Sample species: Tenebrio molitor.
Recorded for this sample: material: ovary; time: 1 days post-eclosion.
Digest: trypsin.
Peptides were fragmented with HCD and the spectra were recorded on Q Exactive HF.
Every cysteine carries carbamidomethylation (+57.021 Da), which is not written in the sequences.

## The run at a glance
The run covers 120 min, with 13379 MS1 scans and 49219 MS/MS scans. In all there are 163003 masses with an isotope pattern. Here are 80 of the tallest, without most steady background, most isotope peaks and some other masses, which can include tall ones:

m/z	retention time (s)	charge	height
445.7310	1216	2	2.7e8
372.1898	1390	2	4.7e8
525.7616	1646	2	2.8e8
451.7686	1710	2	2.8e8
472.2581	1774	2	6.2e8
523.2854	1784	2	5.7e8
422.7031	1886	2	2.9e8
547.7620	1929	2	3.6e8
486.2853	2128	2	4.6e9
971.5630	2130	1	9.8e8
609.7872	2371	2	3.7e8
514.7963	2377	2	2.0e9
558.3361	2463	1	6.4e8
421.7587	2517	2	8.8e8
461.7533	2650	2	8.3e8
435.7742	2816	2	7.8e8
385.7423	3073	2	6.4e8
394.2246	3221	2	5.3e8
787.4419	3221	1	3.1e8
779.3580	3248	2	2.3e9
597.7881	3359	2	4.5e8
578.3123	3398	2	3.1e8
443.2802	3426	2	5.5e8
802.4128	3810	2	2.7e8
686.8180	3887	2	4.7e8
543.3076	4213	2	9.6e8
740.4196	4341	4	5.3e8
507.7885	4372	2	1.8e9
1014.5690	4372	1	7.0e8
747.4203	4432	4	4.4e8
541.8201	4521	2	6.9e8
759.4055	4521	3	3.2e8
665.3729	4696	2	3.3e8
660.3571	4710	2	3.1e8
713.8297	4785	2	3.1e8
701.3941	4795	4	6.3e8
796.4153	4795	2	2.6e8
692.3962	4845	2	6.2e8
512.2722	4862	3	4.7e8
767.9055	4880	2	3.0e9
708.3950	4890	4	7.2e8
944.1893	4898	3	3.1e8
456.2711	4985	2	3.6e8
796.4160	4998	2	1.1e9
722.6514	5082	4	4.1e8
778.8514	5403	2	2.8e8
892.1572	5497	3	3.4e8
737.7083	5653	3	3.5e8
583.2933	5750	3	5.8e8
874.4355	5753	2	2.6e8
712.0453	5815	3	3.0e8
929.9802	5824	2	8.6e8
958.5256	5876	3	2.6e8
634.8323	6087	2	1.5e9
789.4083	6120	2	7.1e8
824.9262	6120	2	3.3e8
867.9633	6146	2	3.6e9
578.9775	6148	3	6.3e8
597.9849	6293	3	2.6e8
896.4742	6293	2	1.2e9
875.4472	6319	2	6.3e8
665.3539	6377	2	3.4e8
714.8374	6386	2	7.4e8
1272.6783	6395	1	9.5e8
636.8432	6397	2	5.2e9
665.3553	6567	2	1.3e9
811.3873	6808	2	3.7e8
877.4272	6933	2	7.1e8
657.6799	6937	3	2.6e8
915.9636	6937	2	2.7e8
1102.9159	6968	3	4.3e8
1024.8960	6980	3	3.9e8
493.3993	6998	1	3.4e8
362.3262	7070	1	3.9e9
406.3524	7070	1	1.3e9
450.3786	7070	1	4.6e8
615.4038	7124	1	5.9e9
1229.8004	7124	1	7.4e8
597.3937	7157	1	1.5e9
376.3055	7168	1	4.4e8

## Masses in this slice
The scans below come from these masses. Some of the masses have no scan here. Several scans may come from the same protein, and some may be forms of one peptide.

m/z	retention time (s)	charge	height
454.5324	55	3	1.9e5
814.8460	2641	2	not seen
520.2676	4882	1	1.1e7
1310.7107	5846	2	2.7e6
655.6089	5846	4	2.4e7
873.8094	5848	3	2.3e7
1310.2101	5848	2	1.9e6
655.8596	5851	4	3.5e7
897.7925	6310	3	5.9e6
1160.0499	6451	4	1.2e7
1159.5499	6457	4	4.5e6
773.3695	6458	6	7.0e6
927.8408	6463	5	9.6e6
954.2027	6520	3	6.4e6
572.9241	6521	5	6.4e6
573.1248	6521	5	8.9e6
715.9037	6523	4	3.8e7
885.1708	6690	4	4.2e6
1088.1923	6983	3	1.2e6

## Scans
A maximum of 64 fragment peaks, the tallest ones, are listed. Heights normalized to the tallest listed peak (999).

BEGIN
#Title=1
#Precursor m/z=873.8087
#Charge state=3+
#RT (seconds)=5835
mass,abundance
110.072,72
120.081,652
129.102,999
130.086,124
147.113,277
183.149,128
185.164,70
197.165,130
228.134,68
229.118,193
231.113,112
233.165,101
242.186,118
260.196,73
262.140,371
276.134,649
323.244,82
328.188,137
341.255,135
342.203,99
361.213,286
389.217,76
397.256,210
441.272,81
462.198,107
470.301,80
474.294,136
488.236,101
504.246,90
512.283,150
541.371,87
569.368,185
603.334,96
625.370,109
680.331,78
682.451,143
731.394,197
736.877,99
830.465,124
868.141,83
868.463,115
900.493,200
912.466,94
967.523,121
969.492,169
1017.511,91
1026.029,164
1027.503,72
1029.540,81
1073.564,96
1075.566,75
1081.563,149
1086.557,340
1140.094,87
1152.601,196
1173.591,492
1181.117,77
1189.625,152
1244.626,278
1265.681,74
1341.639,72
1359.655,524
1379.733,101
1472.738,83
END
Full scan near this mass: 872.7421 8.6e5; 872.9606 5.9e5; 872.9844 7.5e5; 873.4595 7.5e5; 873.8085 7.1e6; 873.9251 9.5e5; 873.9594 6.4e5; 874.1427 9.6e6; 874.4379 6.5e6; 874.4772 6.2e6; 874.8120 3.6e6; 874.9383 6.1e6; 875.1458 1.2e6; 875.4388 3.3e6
Peptide candidates:
* KIVEVLNTNTQNLANHVQEIVDK | firm, 99%
Protein: Apolipophorin-III (ApoLp-III, X5J679)
Marked peaks: 110.07 imm. H | 129.10 y(1)-18 | 130.09 y(1)-17 | 147.11 y(1) | 242.19 b(2) | 262.14 y(2) | 323.24 b(3)-18 | 328.19 internal VEV | 341.26 b(3) | 342.20 internal IVE | 361.21 y(3) | 441.27 internal IVEV | 470.30 b(4) | 474.29 y(4) | 541.37 a(5) | 569.37 b(5) | 603.33 y(5) | 682.45 b(6) | 731.39 y(6) | 830.47 y(7) | 868.14 precursor-17(3+) | 912.47 y(16)(2+) | 967.52 y(8) | 969.49 y(17)(2+) | 1017.51 y(18)-17(2+) | 1026.03 y(18)(2+) | 1073.56 b(19)(2+) | 1075.57 y(19)(2+) | 1081.56 y(9) | 1140.09 y(20)(2+) | 1152.60 y(10) | 1181.12 y(21)-17(2+) | 1189.63 y(21)(2+) | 1265.68 y(11) | 1379.73 y(12)
Probable second peptide in the scan: AGFIDASGEFQLDHIK/2 at m/z 874.44, with 260.20 y(2) | 276.13 b(3) | 389.22 b(4) | 397.26 y(3) | 504.25 b(5) | 512.28 y(4) | 625.37 y(5) | 900.49 y(7) | 1029.54 y(8) | 1086.56 y(9) | 1173.59 y(10) | 1244.63 y(11) | 1359.66 y(12) | 1472.74 y(13)

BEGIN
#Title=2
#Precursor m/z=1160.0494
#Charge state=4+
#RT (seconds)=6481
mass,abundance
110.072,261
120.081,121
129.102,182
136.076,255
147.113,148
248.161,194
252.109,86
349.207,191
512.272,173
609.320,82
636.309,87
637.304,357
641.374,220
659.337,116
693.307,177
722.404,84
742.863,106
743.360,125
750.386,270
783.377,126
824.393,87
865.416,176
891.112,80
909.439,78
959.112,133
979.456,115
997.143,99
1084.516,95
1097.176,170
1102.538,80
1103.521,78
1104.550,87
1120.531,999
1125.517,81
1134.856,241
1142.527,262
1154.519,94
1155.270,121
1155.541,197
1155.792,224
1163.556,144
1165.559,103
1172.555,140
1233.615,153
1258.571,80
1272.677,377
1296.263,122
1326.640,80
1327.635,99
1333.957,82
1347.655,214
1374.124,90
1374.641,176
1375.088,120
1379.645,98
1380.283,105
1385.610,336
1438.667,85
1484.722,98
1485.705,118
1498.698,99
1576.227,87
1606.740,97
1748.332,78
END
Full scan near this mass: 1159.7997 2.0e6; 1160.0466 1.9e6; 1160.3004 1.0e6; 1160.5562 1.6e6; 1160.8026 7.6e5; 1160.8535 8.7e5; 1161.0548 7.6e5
Peptide candidates:
* VGSGAQHIDNYPFGYPFDRPIHYDQIYHNIPNSYFYTTK isolated at M+2 | fair, 65%
* VGSGAQHIDNYPFGYPFDRPIHYDQ[+0.9840]IYHNIPNSYFYTTK isolated at M+1 | speculative, 35%
Protein: Uncharacterized protein (GEV33_014425, A0A8J6H507)
Marked peaks under the best match: 110.07 imm. H | 120.08 imm. F | 129.10 a(2) | 136.08 imm. Y | 147.11 y(1) | 248.16 y(2) | 252.11 internal HN | 349.21 y(3) | 512.27 y(4) | 637.30 b(7) | 659.34 y(5) | 742.86 y(12)(2+) | 743.36 y(12)(2+) M+1 | 750.39 b(8) | 824.39 y(13)(2+) | 865.42 b(9) | 909.44 y(7) | 959.11 b(25)(3+) | 979.46 b(10) | 1120.53 y(9) | 1134.86 b(29)(3+) | 1142.53 b(11) | 1172.56 b(30)(3+) | 1233.62 y(10) | 1326.64 y(21)-18(2+) | 1347.66 y(11) | 1374.12 b(24)(2+) | 1484.72 y(12) | 1485.71 b(26)-18(2+) | 1576.23 b(27)(2+) | 1606.74 b(15)

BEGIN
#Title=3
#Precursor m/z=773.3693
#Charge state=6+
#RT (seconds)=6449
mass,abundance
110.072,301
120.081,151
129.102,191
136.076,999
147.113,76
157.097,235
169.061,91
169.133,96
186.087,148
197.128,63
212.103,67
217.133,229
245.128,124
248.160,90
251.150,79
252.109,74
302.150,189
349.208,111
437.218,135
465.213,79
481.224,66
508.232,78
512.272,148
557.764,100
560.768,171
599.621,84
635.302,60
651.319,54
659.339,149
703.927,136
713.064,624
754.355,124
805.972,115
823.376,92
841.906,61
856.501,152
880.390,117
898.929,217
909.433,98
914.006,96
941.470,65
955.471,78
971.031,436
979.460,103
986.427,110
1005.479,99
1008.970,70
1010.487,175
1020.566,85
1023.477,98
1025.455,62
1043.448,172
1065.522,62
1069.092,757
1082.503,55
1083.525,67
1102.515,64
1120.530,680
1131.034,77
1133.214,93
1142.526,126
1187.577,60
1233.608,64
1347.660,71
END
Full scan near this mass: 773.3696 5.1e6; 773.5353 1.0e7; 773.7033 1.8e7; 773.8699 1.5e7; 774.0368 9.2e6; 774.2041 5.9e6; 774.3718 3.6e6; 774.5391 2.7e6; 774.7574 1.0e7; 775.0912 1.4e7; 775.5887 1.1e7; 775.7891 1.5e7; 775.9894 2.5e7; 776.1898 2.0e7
Peptide candidates:
* VGSGAQHIDNYPFGYPFDRPIHYDQIYHNIPNSYFYTTK | good, 90%
Protein: Uncharacterized protein (GEV33_014425, A0A8J6H507)
Marked peaks: 110.07 imm. H | 120.08 imm. F | 129.10 a(2) | 136.08 imm. Y | 147.11 y(1) | 157.10 b(2) | 212.10 internal PN | 217.13 internal PF-28 | 245.13 internal PF | 248.16 y(2) | 251.15 internal HI | 252.11 internal HN | 302.15 internal PFG | 349.21 y(3) | 465.21 internal YPFG | 481.22 b(10)-18(2+) | 512.27 y(4) | 560.77 y(9)(2+) | 659.34 y(5) | 754.36 internal PIHYDQ | 909.43 y(7) | 979.46 b(10) | 1010.49 y(24)(3+) | 1023.48 y(8) | 1102.52 y(9)-18 | 1120.53 y(9) | 1142.53 b(11) | 1233.61 y(10) | 1347.66 y(11)

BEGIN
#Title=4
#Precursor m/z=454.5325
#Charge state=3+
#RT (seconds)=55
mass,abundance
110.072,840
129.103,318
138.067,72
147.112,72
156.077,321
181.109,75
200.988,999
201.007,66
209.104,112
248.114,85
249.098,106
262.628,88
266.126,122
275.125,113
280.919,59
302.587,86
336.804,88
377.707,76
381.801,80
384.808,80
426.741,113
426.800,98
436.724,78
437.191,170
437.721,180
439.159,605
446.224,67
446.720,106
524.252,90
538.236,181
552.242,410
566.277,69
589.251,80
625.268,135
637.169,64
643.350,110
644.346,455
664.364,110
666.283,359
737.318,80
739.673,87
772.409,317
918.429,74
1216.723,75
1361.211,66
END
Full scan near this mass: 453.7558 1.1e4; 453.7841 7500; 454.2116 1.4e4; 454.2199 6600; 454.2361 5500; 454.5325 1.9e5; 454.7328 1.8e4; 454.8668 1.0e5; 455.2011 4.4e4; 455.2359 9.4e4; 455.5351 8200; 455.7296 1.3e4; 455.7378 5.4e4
Peptide candidates:
* HADDINASTGSHH | firm, 99%
Protein: Uncharacterized protein (GEV33_014425, A0A8J6H507)
Marked peaks: 110.07 imm. H | 138.07 y(1)-18 | 156.08 y(1) | 181.11 a(2) | 209.10 b(2) | 275.13 y(2)-18 | 437.19 y(4) | 439.16 b(4) | 538.24 y(5) | 552.24 b(5) | 625.27 y(6) | 666.28 b(6) | 737.32 b(7)

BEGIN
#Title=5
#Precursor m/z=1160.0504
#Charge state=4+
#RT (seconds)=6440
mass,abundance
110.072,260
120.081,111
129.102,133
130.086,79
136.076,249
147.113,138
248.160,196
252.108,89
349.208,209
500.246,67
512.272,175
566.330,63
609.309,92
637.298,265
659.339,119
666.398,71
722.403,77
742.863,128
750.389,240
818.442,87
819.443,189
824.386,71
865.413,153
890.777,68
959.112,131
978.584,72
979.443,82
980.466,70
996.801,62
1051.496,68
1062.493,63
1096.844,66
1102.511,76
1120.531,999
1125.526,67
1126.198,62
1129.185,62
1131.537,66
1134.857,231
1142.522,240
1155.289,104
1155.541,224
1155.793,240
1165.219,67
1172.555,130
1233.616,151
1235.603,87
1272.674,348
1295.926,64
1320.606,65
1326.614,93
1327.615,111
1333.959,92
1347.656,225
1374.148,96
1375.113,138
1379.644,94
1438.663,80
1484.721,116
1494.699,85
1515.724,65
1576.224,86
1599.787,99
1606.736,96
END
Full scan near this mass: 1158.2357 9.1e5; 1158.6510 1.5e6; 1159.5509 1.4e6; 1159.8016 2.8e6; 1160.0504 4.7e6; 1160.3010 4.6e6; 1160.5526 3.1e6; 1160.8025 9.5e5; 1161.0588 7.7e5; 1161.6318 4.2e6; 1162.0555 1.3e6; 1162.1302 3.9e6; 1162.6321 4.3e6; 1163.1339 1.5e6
Peptide candidates:
* VGSGAQHIDNYPFGYPFDRPIHYDQIYHNIPNSYFYTTK isolated at M+2 | fair, 80%
* VGSGAQHIDNYPFGYPFDRPIHYDQ[+0.9840]IYHNIPNSYFYTTK isolated at M+1 | speculative, 20%
Protein: Uncharacterized protein (GEV33_014425, A0A8J6H507)
Marked peaks under the best match: 110.07 imm. H | 120.08 imm. F | 129.10 a(2) | 130.09 y(1)-17 | 136.08 imm. Y | 147.11 y(1) | 248.16 y(2) | 252.11 internal HN | 349.21 y(3) | 500.25 b(6) | 512.27 y(4) | 609.31 a(7) | 637.30 b(7) | 659.34 y(5) | 742.86 y(12)(2+) | 750.39 b(8) | 824.39 y(13)(2+) | 865.41 b(9) | 890.78 y(21)(3+) | 959.11 b(25)(3+) | 979.44 b(10) | 996.80 b(26)(3+) | 1096.84 b(28)(3+) | 1102.51 y(9)-18 | 1120.53 y(9) | 1134.86 b(29)(3+) | 1142.52 b(11) | 1155.29 precursor-17(4+) | 1155.54 precursor-17(4+) M+1 | 1155.79 precursor-17(4+) M+2 | 1165.22 y(28)(3+) | 1172.56 b(30)(3+) | 1233.62 y(10) | 1295.93 y(31)(3+) | 1347.66 y(11) | 1374.15 b(24)(2+) | 1484.72 y(12) | 1494.70 b(26)(2+) | 1576.22 b(27)(2+) | 1606.74 b(15)

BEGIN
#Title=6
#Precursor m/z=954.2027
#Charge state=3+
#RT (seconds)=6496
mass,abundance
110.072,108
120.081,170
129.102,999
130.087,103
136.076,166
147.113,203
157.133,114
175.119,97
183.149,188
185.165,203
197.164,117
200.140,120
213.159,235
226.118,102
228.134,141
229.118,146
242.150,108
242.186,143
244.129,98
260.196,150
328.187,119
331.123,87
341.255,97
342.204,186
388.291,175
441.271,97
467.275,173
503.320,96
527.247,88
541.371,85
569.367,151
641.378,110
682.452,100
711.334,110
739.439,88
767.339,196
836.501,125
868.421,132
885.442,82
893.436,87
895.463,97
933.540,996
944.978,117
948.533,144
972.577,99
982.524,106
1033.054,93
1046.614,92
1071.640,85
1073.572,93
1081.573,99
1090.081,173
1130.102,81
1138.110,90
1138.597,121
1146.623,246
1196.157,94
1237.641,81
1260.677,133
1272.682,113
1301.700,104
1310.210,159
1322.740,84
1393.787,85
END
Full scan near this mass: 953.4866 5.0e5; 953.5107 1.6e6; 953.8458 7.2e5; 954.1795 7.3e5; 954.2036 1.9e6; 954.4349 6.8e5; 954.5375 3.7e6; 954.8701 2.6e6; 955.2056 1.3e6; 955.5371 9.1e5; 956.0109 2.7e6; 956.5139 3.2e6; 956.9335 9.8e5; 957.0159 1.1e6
Relative to scan 1, the neutral mass is about 241.18 Da heavier. Shared peaks include that scan's b(2), b(3), b(5), b(6), b(19)(2+) and y(1). Shifted by that mass: scan 1's y(2) to 503.32 (y(4) here), y(6) to 972.58 (y(8) here), y(7) to 1071.64 (y(9) here), y(9) to 1322.74 (y(11) here), y(10) to 1393.79 (y(12) here).
Peptide candidates:
* KIVEVLNTNTQNLANHVQEIVDKLK | firm, 99%
Protein: Apolipophorin-III (ApoLp-III, X5J679)
Marked peaks: 110.07 imm. H | 129.10 y(1)-18 | 130.09 y(1)-17 | 147.11 y(1) | 242.19 b(2) | 260.20 y(2) | 328.19 internal VEV | 341.26 b(3) | 342.20 internal IVE | 388.29 y(3) | 441.27 internal IVEV | 503.32 y(4) | 541.37 a(5) | 569.37 b(5) | 682.45 b(6) | 948.53 precursor-17(3+) | 972.58 y(8) | 982.52 y(17)(2+) | 1033.05 y(18)(2+) | 1071.64 y(9) | 1073.57 b(19)(2+) | 1081.57 y(19)-17(2+) | 1090.08 y(19)(2+) | 1130.10 b(20)(2+) | 1138.11 y(20)-17(2+) | 1146.62 y(20)(2+) | 1196.16 y(21)(2+) | 1260.68 y(22)(2+) | 1301.70 y(23)-17(2+) | 1310.21 y(23)(2+) | 1322.74 y(11) | 1393.79 y(12)

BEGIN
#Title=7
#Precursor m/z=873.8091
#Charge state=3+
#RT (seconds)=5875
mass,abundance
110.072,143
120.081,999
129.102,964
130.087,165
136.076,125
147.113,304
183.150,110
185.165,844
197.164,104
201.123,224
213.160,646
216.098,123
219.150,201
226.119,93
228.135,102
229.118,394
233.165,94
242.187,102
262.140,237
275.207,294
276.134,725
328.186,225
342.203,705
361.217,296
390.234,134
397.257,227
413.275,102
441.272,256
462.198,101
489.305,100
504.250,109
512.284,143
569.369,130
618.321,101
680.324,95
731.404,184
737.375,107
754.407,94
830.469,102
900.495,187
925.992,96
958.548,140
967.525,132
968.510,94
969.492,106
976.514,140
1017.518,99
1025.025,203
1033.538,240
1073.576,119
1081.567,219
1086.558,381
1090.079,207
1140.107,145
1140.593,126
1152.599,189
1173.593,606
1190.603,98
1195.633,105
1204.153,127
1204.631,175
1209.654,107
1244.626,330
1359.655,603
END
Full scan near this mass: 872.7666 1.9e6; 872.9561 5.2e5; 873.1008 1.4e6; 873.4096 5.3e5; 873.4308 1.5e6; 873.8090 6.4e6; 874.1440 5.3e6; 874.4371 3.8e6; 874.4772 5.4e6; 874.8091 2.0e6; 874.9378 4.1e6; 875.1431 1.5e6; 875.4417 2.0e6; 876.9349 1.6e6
Same neutral mass and time as scan 1, whose y(3), y(6), y(7), y(8), y(9), y(10), y(17)(2+) and y(20)(2+) recur. So this is probably the same peptide, though this scan can't settle it alone.
Peptide candidates: unidentified

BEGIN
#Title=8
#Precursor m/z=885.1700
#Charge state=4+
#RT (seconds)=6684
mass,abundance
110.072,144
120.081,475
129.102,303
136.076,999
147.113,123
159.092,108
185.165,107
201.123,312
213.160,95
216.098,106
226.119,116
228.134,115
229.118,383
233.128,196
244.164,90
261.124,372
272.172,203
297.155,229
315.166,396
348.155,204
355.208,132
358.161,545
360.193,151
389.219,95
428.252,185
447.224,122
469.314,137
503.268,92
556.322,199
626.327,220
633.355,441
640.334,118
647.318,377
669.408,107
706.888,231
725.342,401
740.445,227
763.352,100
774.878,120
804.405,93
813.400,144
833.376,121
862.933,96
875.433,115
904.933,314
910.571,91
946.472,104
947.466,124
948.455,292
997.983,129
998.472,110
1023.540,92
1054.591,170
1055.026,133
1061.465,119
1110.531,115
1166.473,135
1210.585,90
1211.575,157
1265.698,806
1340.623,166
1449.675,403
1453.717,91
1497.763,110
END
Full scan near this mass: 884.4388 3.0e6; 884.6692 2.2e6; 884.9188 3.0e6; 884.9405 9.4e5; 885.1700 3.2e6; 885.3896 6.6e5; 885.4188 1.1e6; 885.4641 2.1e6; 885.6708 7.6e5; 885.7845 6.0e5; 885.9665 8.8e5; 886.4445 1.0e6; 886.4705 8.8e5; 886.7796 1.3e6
Peptide candidates:
* GTYGGYEYQFYVIVSPYVPYKGQENYDHAK isolated at M+2 | good, 90%
Protein: Uncharacterized protein (GEV33_014425, A0A8J6H507)
Marked peaks: 110.07 imm. H | 120.08 imm. F | 129.10 y(1)-18 | 136.08 imm. Y | 147.11 y(1) | 201.12 y(2)-17 | 348.16 internal SPY | 355.21 y(3) | 360.19 internal PYV | 389.22 internal PYK | 447.22 internal VSPY | 725.34 y(12)(2+) | 774.88 y(13)(2+) | 904.93 y(15)(2+) | 948.46 y(16)(2+) | 997.98 y(17)(2+) | 1061.47 y(9) | 1166.47 b(10) | 1449.68 y(12)

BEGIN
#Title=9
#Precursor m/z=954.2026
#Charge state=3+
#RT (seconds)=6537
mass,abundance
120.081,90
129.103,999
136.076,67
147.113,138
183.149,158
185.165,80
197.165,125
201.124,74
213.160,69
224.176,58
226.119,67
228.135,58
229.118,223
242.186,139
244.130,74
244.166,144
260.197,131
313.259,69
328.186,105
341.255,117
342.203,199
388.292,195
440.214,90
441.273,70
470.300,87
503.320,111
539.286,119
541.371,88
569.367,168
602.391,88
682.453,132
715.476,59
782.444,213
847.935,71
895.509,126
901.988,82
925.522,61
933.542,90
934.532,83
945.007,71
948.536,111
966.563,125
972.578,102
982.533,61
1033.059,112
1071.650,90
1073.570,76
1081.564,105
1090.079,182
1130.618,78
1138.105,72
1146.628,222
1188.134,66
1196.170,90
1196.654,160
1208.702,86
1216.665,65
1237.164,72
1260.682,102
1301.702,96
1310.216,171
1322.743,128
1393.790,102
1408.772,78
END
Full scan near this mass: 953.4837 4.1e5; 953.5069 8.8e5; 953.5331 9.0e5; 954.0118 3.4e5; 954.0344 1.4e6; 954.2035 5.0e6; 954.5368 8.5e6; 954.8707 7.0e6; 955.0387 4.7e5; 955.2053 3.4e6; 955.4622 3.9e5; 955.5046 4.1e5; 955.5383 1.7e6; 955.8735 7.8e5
The same precursor as scan 6. Recurring here: that scan's y(12), y(17)(2+), y(18)(2+), y(19)(2+), y(20)(2+), y(21)(2+), y(22)(2+) and y(23)(2+).
Peptide candidates:
* KIVEVLNTNTQNLANHVQEIVDKLK | firm, 99%
Protein: Apolipophorin-III (ApoLp-III, X5J679)
Marked peaks: 129.10 y(1)-18 | 147.11 y(1) | 185.17 internal IV-28 | 201.12 internal VE-28 | 213.16 internal IV | 224.18 b(2)-18 | 228.14 internal LN | 229.12 internal VE | 242.19 b(2) | 244.13 internal DK | 260.20 y(2) | 313.26 a(3) | 328.19 internal VEV | 341.26 b(3) | 342.20 internal IVE | 388.29 y(3) | 441.27 internal IVEV | 470.30 b(4) | 503.32 y(4) | 541.37 a(5) | 569.37 b(5) | 602.39 y(5) | 682.45 b(6) | 715.48 y(6) | 925.52 y(16)(2+) | 945.01 b(17)(2+) | 948.54 precursor-17(3+) | 972.58 y(8) | 982.53 y(17)(2+) | 1033.06 y(18)(2+) | 1071.65 y(9) | 1073.57 b(19)(2+) | 1081.56 y(19)-17(2+) | 1090.08 y(19)(2+) | 1138.11 y(20)-17(2+) | 1146.63 y(20)(2+) | 1196.17 y(21)(2+) | 1208.70 y(10) | 1237.16 b(22)(2+) | 1260.68 y(22)(2+) | 1301.70 y(23)-17(2+) | 1310.22 y(23)(2+) | 1322.74 y(11) | 1393.79 y(12)

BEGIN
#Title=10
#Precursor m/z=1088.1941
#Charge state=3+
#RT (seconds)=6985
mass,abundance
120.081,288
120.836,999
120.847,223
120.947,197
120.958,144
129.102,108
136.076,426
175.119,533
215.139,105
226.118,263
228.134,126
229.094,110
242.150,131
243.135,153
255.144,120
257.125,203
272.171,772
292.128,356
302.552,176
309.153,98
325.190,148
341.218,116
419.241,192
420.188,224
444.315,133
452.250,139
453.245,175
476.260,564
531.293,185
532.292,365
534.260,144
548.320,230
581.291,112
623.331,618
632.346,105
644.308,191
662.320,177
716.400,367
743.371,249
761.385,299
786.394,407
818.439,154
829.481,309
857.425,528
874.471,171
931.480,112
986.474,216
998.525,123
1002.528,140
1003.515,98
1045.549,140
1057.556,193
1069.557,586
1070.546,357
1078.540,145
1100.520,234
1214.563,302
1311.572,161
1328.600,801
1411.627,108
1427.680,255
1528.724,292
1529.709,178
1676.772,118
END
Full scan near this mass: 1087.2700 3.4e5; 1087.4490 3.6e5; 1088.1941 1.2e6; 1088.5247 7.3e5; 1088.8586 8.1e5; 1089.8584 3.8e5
Peptide candidates:
* ELYQQVLGALNGNGEFTVNNNEAYFGFPR isolated at M+1 | good, 90%
Protein: Uncharacterized protein (GEV33_014425, A0A8J6H507)
Marked peaks: 120.08 imm. F | 136.08 imm. Y | 175.12 y(1) | 215.14 a(2) | 228.13 internal QV | 229.09 internal NN | 242.15 internal LGA | 243.14 b(2) | 255.14 y(2)-17 | 257.13 internal QQ | 272.17 y(2) | 292.13 internal YQ | 341.22 internal QVL | 419.24 y(3) | 420.19 internal YQQ | 476.26 y(4) | 534.26 b(4) | 623.33 y(5) | 644.31 b(5)-18 | 662.32 b(5) | 743.37 b(6)-18 | 761.39 b(6) | 786.39 y(6) | 857.43 y(7) | 874.47 b(7) | 931.48 b(8) | 986.47 y(8) | 1002.53 b(9) | 1100.52 y(9) | 1214.56 y(10) | 1311.57 y(11)-17 | 1328.60 y(11) | 1427.68 y(12) | 1528.72 y(13)

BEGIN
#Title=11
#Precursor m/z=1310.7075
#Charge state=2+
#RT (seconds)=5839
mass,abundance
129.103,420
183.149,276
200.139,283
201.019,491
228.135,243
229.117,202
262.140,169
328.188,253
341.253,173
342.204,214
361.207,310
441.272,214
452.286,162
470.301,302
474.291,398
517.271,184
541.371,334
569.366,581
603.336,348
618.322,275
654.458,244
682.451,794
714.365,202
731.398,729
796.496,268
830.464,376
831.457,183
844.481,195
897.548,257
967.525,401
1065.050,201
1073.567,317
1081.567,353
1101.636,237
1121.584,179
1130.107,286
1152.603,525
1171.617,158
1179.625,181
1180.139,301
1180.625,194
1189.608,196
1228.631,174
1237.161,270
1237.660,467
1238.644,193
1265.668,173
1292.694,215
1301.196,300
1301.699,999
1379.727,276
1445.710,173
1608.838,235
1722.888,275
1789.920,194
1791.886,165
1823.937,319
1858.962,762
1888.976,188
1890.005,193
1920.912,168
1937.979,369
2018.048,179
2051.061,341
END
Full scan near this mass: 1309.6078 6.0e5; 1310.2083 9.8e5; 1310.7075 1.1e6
Peptide candidates:
* KIVEVLNTNTQNLANHVQEIVDK isolated at M+1 | firm, 99%
Protein: Apolipophorin-III (ApoLp-III, X5J679)
Marked peaks: 129.10 y(1)-18 | 200.14 internal LN-28 | 228.14 internal LN | 229.12 internal VE | 262.14 y(2) | 328.19 internal VEV | 341.25 b(3) | 342.20 internal IVE | 361.21 y(3) | 441.27 internal IVEV | 452.29 b(4)-18 | 470.30 b(4) | 474.29 y(4) | 541.37 a(5) | 569.37 b(5) | 603.34 y(5) | 654.46 a(6) | 682.45 b(6) | 714.37 y(6)-17 | 731.40 y(6) | 796.50 b(7) | 830.46 y(7) | 897.55 b(8) | 967.53 y(8) | 1065.05 b(19)-17(2+) | 1073.57 b(19)(2+) | 1081.57 y(9) | 1121.58 b(20)-17(2+) | 1130.11 b(20)(2+) | 1152.60 y(10) | 1179.63 b(21)(2+) | 1180.63 y(21)-18(2+) | 1189.61 y(21)(2+) | 1228.63 b(22)-17(2+) | 1237.16 b(22)(2+) | 1237.66 y(22)-17(2+) | 1265.67 y(11) | 1301.20 precursor-18(2+) | 1301.70 precursor-17(2+) | 1379.73 y(12) | 1608.84 y(14) | 1722.89 y(15) | 1823.94 y(16) | 1920.91 y(17)-17 | 1937.98 y(17) | 2051.06 y(18)

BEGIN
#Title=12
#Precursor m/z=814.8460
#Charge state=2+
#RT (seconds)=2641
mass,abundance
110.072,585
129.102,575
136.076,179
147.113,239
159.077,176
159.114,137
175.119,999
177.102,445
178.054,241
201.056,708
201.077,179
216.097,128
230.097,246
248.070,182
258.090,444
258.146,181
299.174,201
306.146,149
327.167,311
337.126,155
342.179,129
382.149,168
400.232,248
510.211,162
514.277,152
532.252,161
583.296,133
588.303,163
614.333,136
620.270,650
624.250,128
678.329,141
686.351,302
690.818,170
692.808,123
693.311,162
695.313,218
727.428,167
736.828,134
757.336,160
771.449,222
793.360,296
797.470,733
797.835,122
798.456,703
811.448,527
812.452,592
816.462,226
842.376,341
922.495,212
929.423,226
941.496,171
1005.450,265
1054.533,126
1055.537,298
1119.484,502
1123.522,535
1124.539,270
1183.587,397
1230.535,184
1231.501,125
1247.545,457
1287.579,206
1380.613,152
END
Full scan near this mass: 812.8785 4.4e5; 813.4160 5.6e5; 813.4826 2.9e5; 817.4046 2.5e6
Peptide candidates:
* [+43.0058]-NSHQNYFYQNDR | fair, 75%
* something unlisted | speculative, 25%
Protein: Uncharacterized protein (GEV33_014425, A0A8J6H507), if the peptide is right
Marked peaks: 110.07 imm. H | 136.08 imm. Y | 175.12 y(1) | 382.15 b(3) | 510.21 b(4) | 532.25 y(4) | 624.25 b(5) | 692.81 y(10)(2+) | 693.31 y(10)(2+) M+1 | 695.31 y(5) | 842.38 y(6) | 1005.45 y(7) | 1119.48 y(8) | 1230.54 y(9)-17 | 1247.55 y(9)

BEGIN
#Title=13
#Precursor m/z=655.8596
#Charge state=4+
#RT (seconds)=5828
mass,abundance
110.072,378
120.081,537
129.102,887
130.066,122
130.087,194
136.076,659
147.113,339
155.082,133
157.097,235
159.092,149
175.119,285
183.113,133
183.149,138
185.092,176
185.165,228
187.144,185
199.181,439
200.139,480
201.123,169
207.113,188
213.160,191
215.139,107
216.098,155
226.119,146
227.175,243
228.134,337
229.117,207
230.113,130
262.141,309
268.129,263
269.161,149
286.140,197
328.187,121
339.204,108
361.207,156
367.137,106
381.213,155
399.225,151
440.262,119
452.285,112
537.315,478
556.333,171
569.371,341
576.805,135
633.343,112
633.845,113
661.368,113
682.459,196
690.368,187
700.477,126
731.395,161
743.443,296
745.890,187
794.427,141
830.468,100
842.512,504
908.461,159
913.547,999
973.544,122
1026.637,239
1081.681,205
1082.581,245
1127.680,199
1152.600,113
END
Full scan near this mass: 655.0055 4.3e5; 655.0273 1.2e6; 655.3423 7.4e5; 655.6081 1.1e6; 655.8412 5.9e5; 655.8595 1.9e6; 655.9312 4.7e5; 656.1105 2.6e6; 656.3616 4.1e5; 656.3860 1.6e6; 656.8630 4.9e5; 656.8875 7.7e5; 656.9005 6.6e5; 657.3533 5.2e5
Peptide candidates:
* KIVEVLNTNTQNLANHVQEIVDK isolated at M+1 | good, 90%
Protein: Apolipophorin-III (ApoLp-III, X5J679)
Marked peaks: 110.07 imm. H | 129.10 y(1)-18 | 130.09 y(1)-17 | 147.11 y(1) | 262.14 y(2) | 328.19 internal VEV | 361.21 y(3) | 440.26 b(8)-18(2+) | 452.29 b(4)-18 | 569.37 b(5) | 576.81 y(10)(2+) | 633.34 y(11)(2+) | 633.85 y(11)(2+) M+1 | 682.46 b(6) | 690.37 y(12)(2+) | 731.40 y(6) | 745.89 y(13)-17(2+) | 830.47 y(7) | 1152.60 y(10)

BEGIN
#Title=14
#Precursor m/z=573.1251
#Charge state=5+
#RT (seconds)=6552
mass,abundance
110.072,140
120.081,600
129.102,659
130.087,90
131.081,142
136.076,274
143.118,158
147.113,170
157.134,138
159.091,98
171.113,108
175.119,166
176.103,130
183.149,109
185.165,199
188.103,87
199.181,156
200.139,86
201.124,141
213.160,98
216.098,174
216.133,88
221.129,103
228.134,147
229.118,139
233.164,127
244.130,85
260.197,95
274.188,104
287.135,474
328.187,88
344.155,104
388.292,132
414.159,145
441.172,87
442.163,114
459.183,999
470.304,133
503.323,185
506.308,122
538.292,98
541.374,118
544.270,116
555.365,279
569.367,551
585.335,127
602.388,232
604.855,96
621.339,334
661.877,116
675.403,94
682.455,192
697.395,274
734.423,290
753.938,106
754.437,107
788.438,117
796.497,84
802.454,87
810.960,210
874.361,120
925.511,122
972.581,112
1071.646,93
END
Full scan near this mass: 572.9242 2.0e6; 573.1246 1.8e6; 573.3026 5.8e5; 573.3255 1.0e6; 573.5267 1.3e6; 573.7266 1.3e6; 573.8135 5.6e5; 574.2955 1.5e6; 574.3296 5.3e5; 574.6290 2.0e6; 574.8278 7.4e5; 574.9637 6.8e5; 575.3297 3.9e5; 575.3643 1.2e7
Peptide candidates:
* KIVEVLNTNTQNLANHVQEIVDKLK isolated at M+1 | firm, 98%
Protein: Apolipophorin-III (ApoLp-III, X5J679)
Marked peaks: 110.07 imm. H | 129.10 y(1)-18 | 130.09 y(1)-17 | 147.11 y(1) | 260.20 y(2) | 328.19 internal VEV | 344.16 internal NTQ | 388.29 y(3) | 470.30 b(4) | 503.32 y(4) | 541.37 a(5) | 569.37 b(5) | 602.39 y(5) | 604.86 y(10)(2+) | 661.88 y(11)(2+) | 682.46 b(6) | 697.40 y(12)(2+) | 734.42 b(13)(2+) | 753.94 y(13)(2+) | 754.44 y(13)(2+) M+1 | 796.50 b(7) | 802.45 y(14)-17(2+) | 810.96 y(14)(2+) | 925.51 y(16)(2+) | 972.58 y(8) | 1071.65 y(9)

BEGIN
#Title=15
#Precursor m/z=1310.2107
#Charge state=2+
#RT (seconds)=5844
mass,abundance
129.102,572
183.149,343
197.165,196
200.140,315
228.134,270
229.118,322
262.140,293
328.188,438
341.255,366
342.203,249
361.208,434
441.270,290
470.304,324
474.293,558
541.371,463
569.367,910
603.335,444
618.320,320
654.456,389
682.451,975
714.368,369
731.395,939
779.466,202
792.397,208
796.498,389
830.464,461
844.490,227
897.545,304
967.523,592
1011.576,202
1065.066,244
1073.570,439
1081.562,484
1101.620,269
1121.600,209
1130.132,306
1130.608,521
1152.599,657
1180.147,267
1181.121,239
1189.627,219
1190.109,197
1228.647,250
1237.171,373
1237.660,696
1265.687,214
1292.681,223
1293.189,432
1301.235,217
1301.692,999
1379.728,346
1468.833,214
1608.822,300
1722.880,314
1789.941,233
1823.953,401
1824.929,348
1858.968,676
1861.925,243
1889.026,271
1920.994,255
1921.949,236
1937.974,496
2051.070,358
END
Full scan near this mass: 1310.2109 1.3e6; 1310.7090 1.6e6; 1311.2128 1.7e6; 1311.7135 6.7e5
Same neutral mass as scan 1, at another charge and at about the same time. The peaks in common include that scan's y(6), y(7), y(8), y(9), y(10), y(11), y(12) and y(21)(2+).
Peptide candidates:
* KIVEVLNTNTQNLANHVQEIVDK | firm, 99%
Protein: Apolipophorin-III (ApoLp-III, X5J679)
Marked peaks: 129.10 y(1)-18 | 200.14 internal LN-28 | 228.13 internal LN | 229.12 internal VE | 262.14 y(2) | 328.19 internal VEV | 341.26 b(3) | 342.20 internal IVE | 361.21 y(3) | 441.27 internal IVEV | 470.30 b(4) | 474.29 y(4) | 541.37 a(5) | 569.37 b(5) | 603.34 y(5) | 654.46 a(6) | 682.45 b(6) | 714.37 y(6)-17 | 731.40 y(6) | 779.47 b(7)-17 | 796.50 b(7) | 830.46 y(7) | 897.55 b(8) | 967.52 y(8) | 1011.58 b(9) | 1065.07 b(19)-17(2+) | 1073.57 b(19)(2+) | 1081.56 y(9) | 1121.60 b(20)-17(2+) | 1152.60 y(10) | 1181.12 y(21)-17(2+) | 1189.63 y(21)(2+) | 1228.65 b(22)-17(2+) | 1237.17 b(22)(2+) | 1237.66 y(22)-17(2+) | 1265.69 y(11) | 1301.69 precursor-17(2+) | 1379.73 y(12) | 1608.82 y(14) | 1722.88 y(15) | 1789.94 b(16) | 1889.03 b(17) | 1937.97 y(17) | 2051.07 y(18)

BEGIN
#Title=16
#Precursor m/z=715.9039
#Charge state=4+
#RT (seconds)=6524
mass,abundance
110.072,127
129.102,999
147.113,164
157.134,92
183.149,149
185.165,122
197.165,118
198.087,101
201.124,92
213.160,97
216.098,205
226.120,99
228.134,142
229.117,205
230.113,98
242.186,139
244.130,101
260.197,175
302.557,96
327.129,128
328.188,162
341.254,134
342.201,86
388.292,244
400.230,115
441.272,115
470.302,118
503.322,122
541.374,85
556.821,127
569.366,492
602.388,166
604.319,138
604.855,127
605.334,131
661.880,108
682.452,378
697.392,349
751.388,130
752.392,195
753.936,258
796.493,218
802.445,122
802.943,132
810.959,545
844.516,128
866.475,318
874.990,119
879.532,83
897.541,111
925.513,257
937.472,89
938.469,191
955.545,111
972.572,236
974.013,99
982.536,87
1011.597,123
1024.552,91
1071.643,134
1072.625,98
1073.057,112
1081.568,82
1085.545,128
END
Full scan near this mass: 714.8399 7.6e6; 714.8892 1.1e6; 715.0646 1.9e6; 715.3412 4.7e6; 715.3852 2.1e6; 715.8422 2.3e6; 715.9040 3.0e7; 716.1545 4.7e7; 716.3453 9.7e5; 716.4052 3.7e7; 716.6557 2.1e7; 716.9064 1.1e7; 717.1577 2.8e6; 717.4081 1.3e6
Same neutral mass as scan 6, in a different charge state and at about the same time. Shared peaks include scan 6's b(6), y(1), y(2), y(3), y(4), y(8), y(9) and y(17)(2+).
Peptide candidates:
* KIVEVLNTNTQNLANHVQEIVDKLK | firm, 99%
Protein: Apolipophorin-III (ApoLp-III, X5J679)
Marked peaks: 110.07 imm. H | 129.10 y(1)-18 | 147.11 y(1) | 185.17 internal IV-28 | 198.09 internal NT-18 | 201.12 internal VE-28 | 213.16 internal IV | 216.10 internal NT | 228.13 internal LN | 229.12 internal VE | 230.11 internal TQ | 242.19 b(2) | 244.13 internal DK | 260.20 y(2) | 328.19 internal VEV | 341.25 b(3) | 342.20 internal IVE | 388.29 y(3) | 441.27 internal IVEV | 470.30 b(4) | 503.32 y(4) | 541.37 a(5) | 556.82 b(10)(2+) | 569.37 b(5) | 602.39 y(5) | 604.86 y(10)(2+) | 661.88 y(11)(2+) | 682.45 b(6) | 697.39 y(12)(2+) | 753.94 y(13)(2+) | 796.49 b(7) | 802.45 y(14)-17(2+) | 802.94 y(14)-17(2+) M+1 | 810.96 y(14)(2+) | 844.52 y(7) | 866.48 y(15)-17(2+) | 874.99 y(15)(2+) | 879.53 b(8)-18 | 897.54 b(8) | 925.51 y(16)(2+) | 955.55 y(8)-17 | 972.57 y(8) | 974.01 y(17)-17(2+) | 982.54 y(17)(2+) | 1011.60 b(9) | 1024.55 y(18)-17(2+) | 1071.64 y(9) | 1081.57 y(19)-17(2+)

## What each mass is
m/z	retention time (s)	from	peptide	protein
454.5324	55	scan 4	HADDINASTGSHH	Uncharacterized protein (A0A8J6H507)
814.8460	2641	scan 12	[+43.0058]-NSHQNYFYQNDR (uncertain)	Uncharacterized protein (A0A8J6H507), if the peptide is right
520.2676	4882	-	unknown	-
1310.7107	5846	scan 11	KIVEVLNTNTQNLANHVQEIVDK isolated at M+1	ApoLp-III
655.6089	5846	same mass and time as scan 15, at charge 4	KIVEVLNTNTQNLANHVQEIVDK	ApoLp-III
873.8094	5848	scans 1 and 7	KIVEVLNTNTQNLANHVQEIVDK	ApoLp-III
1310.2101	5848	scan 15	KIVEVLNTNTQNLANHVQEIVDK	ApoLp-III
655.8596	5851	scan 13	KIVEVLNTNTQNLANHVQEIVDK isolated at M+1	ApoLp-III
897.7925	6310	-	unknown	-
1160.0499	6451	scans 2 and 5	VGSGAQHIDNYPFGYPFDRPIHYDQIYHNIPNSYFYTTK isolated at M+2 (uncertain)	Uncharacterized protein (A0A8J6H507)
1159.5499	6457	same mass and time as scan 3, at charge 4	VGSGAQHIDNYPFGYPFDRPIHYDQIYHNIPNSYFYTTK	Uncharacterized protein (A0A8J6H507)
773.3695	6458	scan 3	VGSGAQHIDNYPFGYPFDRPIHYDQIYHNIPNSYFYTTK	Uncharacterized protein (A0A8J6H507)
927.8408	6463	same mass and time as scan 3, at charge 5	VGSGAQHIDNYPFGYPFDRPIHYDQIYHNIPNSYFYTTK	Uncharacterized protein (A0A8J6H507)
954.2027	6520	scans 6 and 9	KIVEVLNTNTQNLANHVQEIVDKLK	ApoLp-III
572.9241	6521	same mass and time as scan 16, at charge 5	KIVEVLNTNTQNLANHVQEIVDKLK	ApoLp-III
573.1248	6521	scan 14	KIVEVLNTNTQNLANHVQEIVDKLK isolated at M+1	ApoLp-III
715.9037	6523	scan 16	KIVEVLNTNTQNLANHVQEIVDKLK	ApoLp-III
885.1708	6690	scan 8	GTYGGYEYQFYVIVSPYVPYKGQENYDHAK isolated at M+2	Uncharacterized protein (A0A8J6H507)
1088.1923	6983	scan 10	ELYQQVLGALNGNGEFTVNNNEAYFGFPR isolated at M+1	Uncharacterized protein (A0A8J6H507)

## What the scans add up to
- Scans 1, 6, 9, 11, 13, 14, 15 and 16: 2 peptides of Apolipophorin-III (ApoLp-III, X5J679). These scans cover residues 61-85 of its 196 residues.
- Scans 2, 3, 4, 5, 8 and 10: 4 peptides of Uncharacterized protein (GEV33_014425, A0A8J6H507). These scans cover residues 2032-2060, 2067-2096, 2102-2140 and 2145-2157 of its 2157 residues. Scan 12 may belong here too.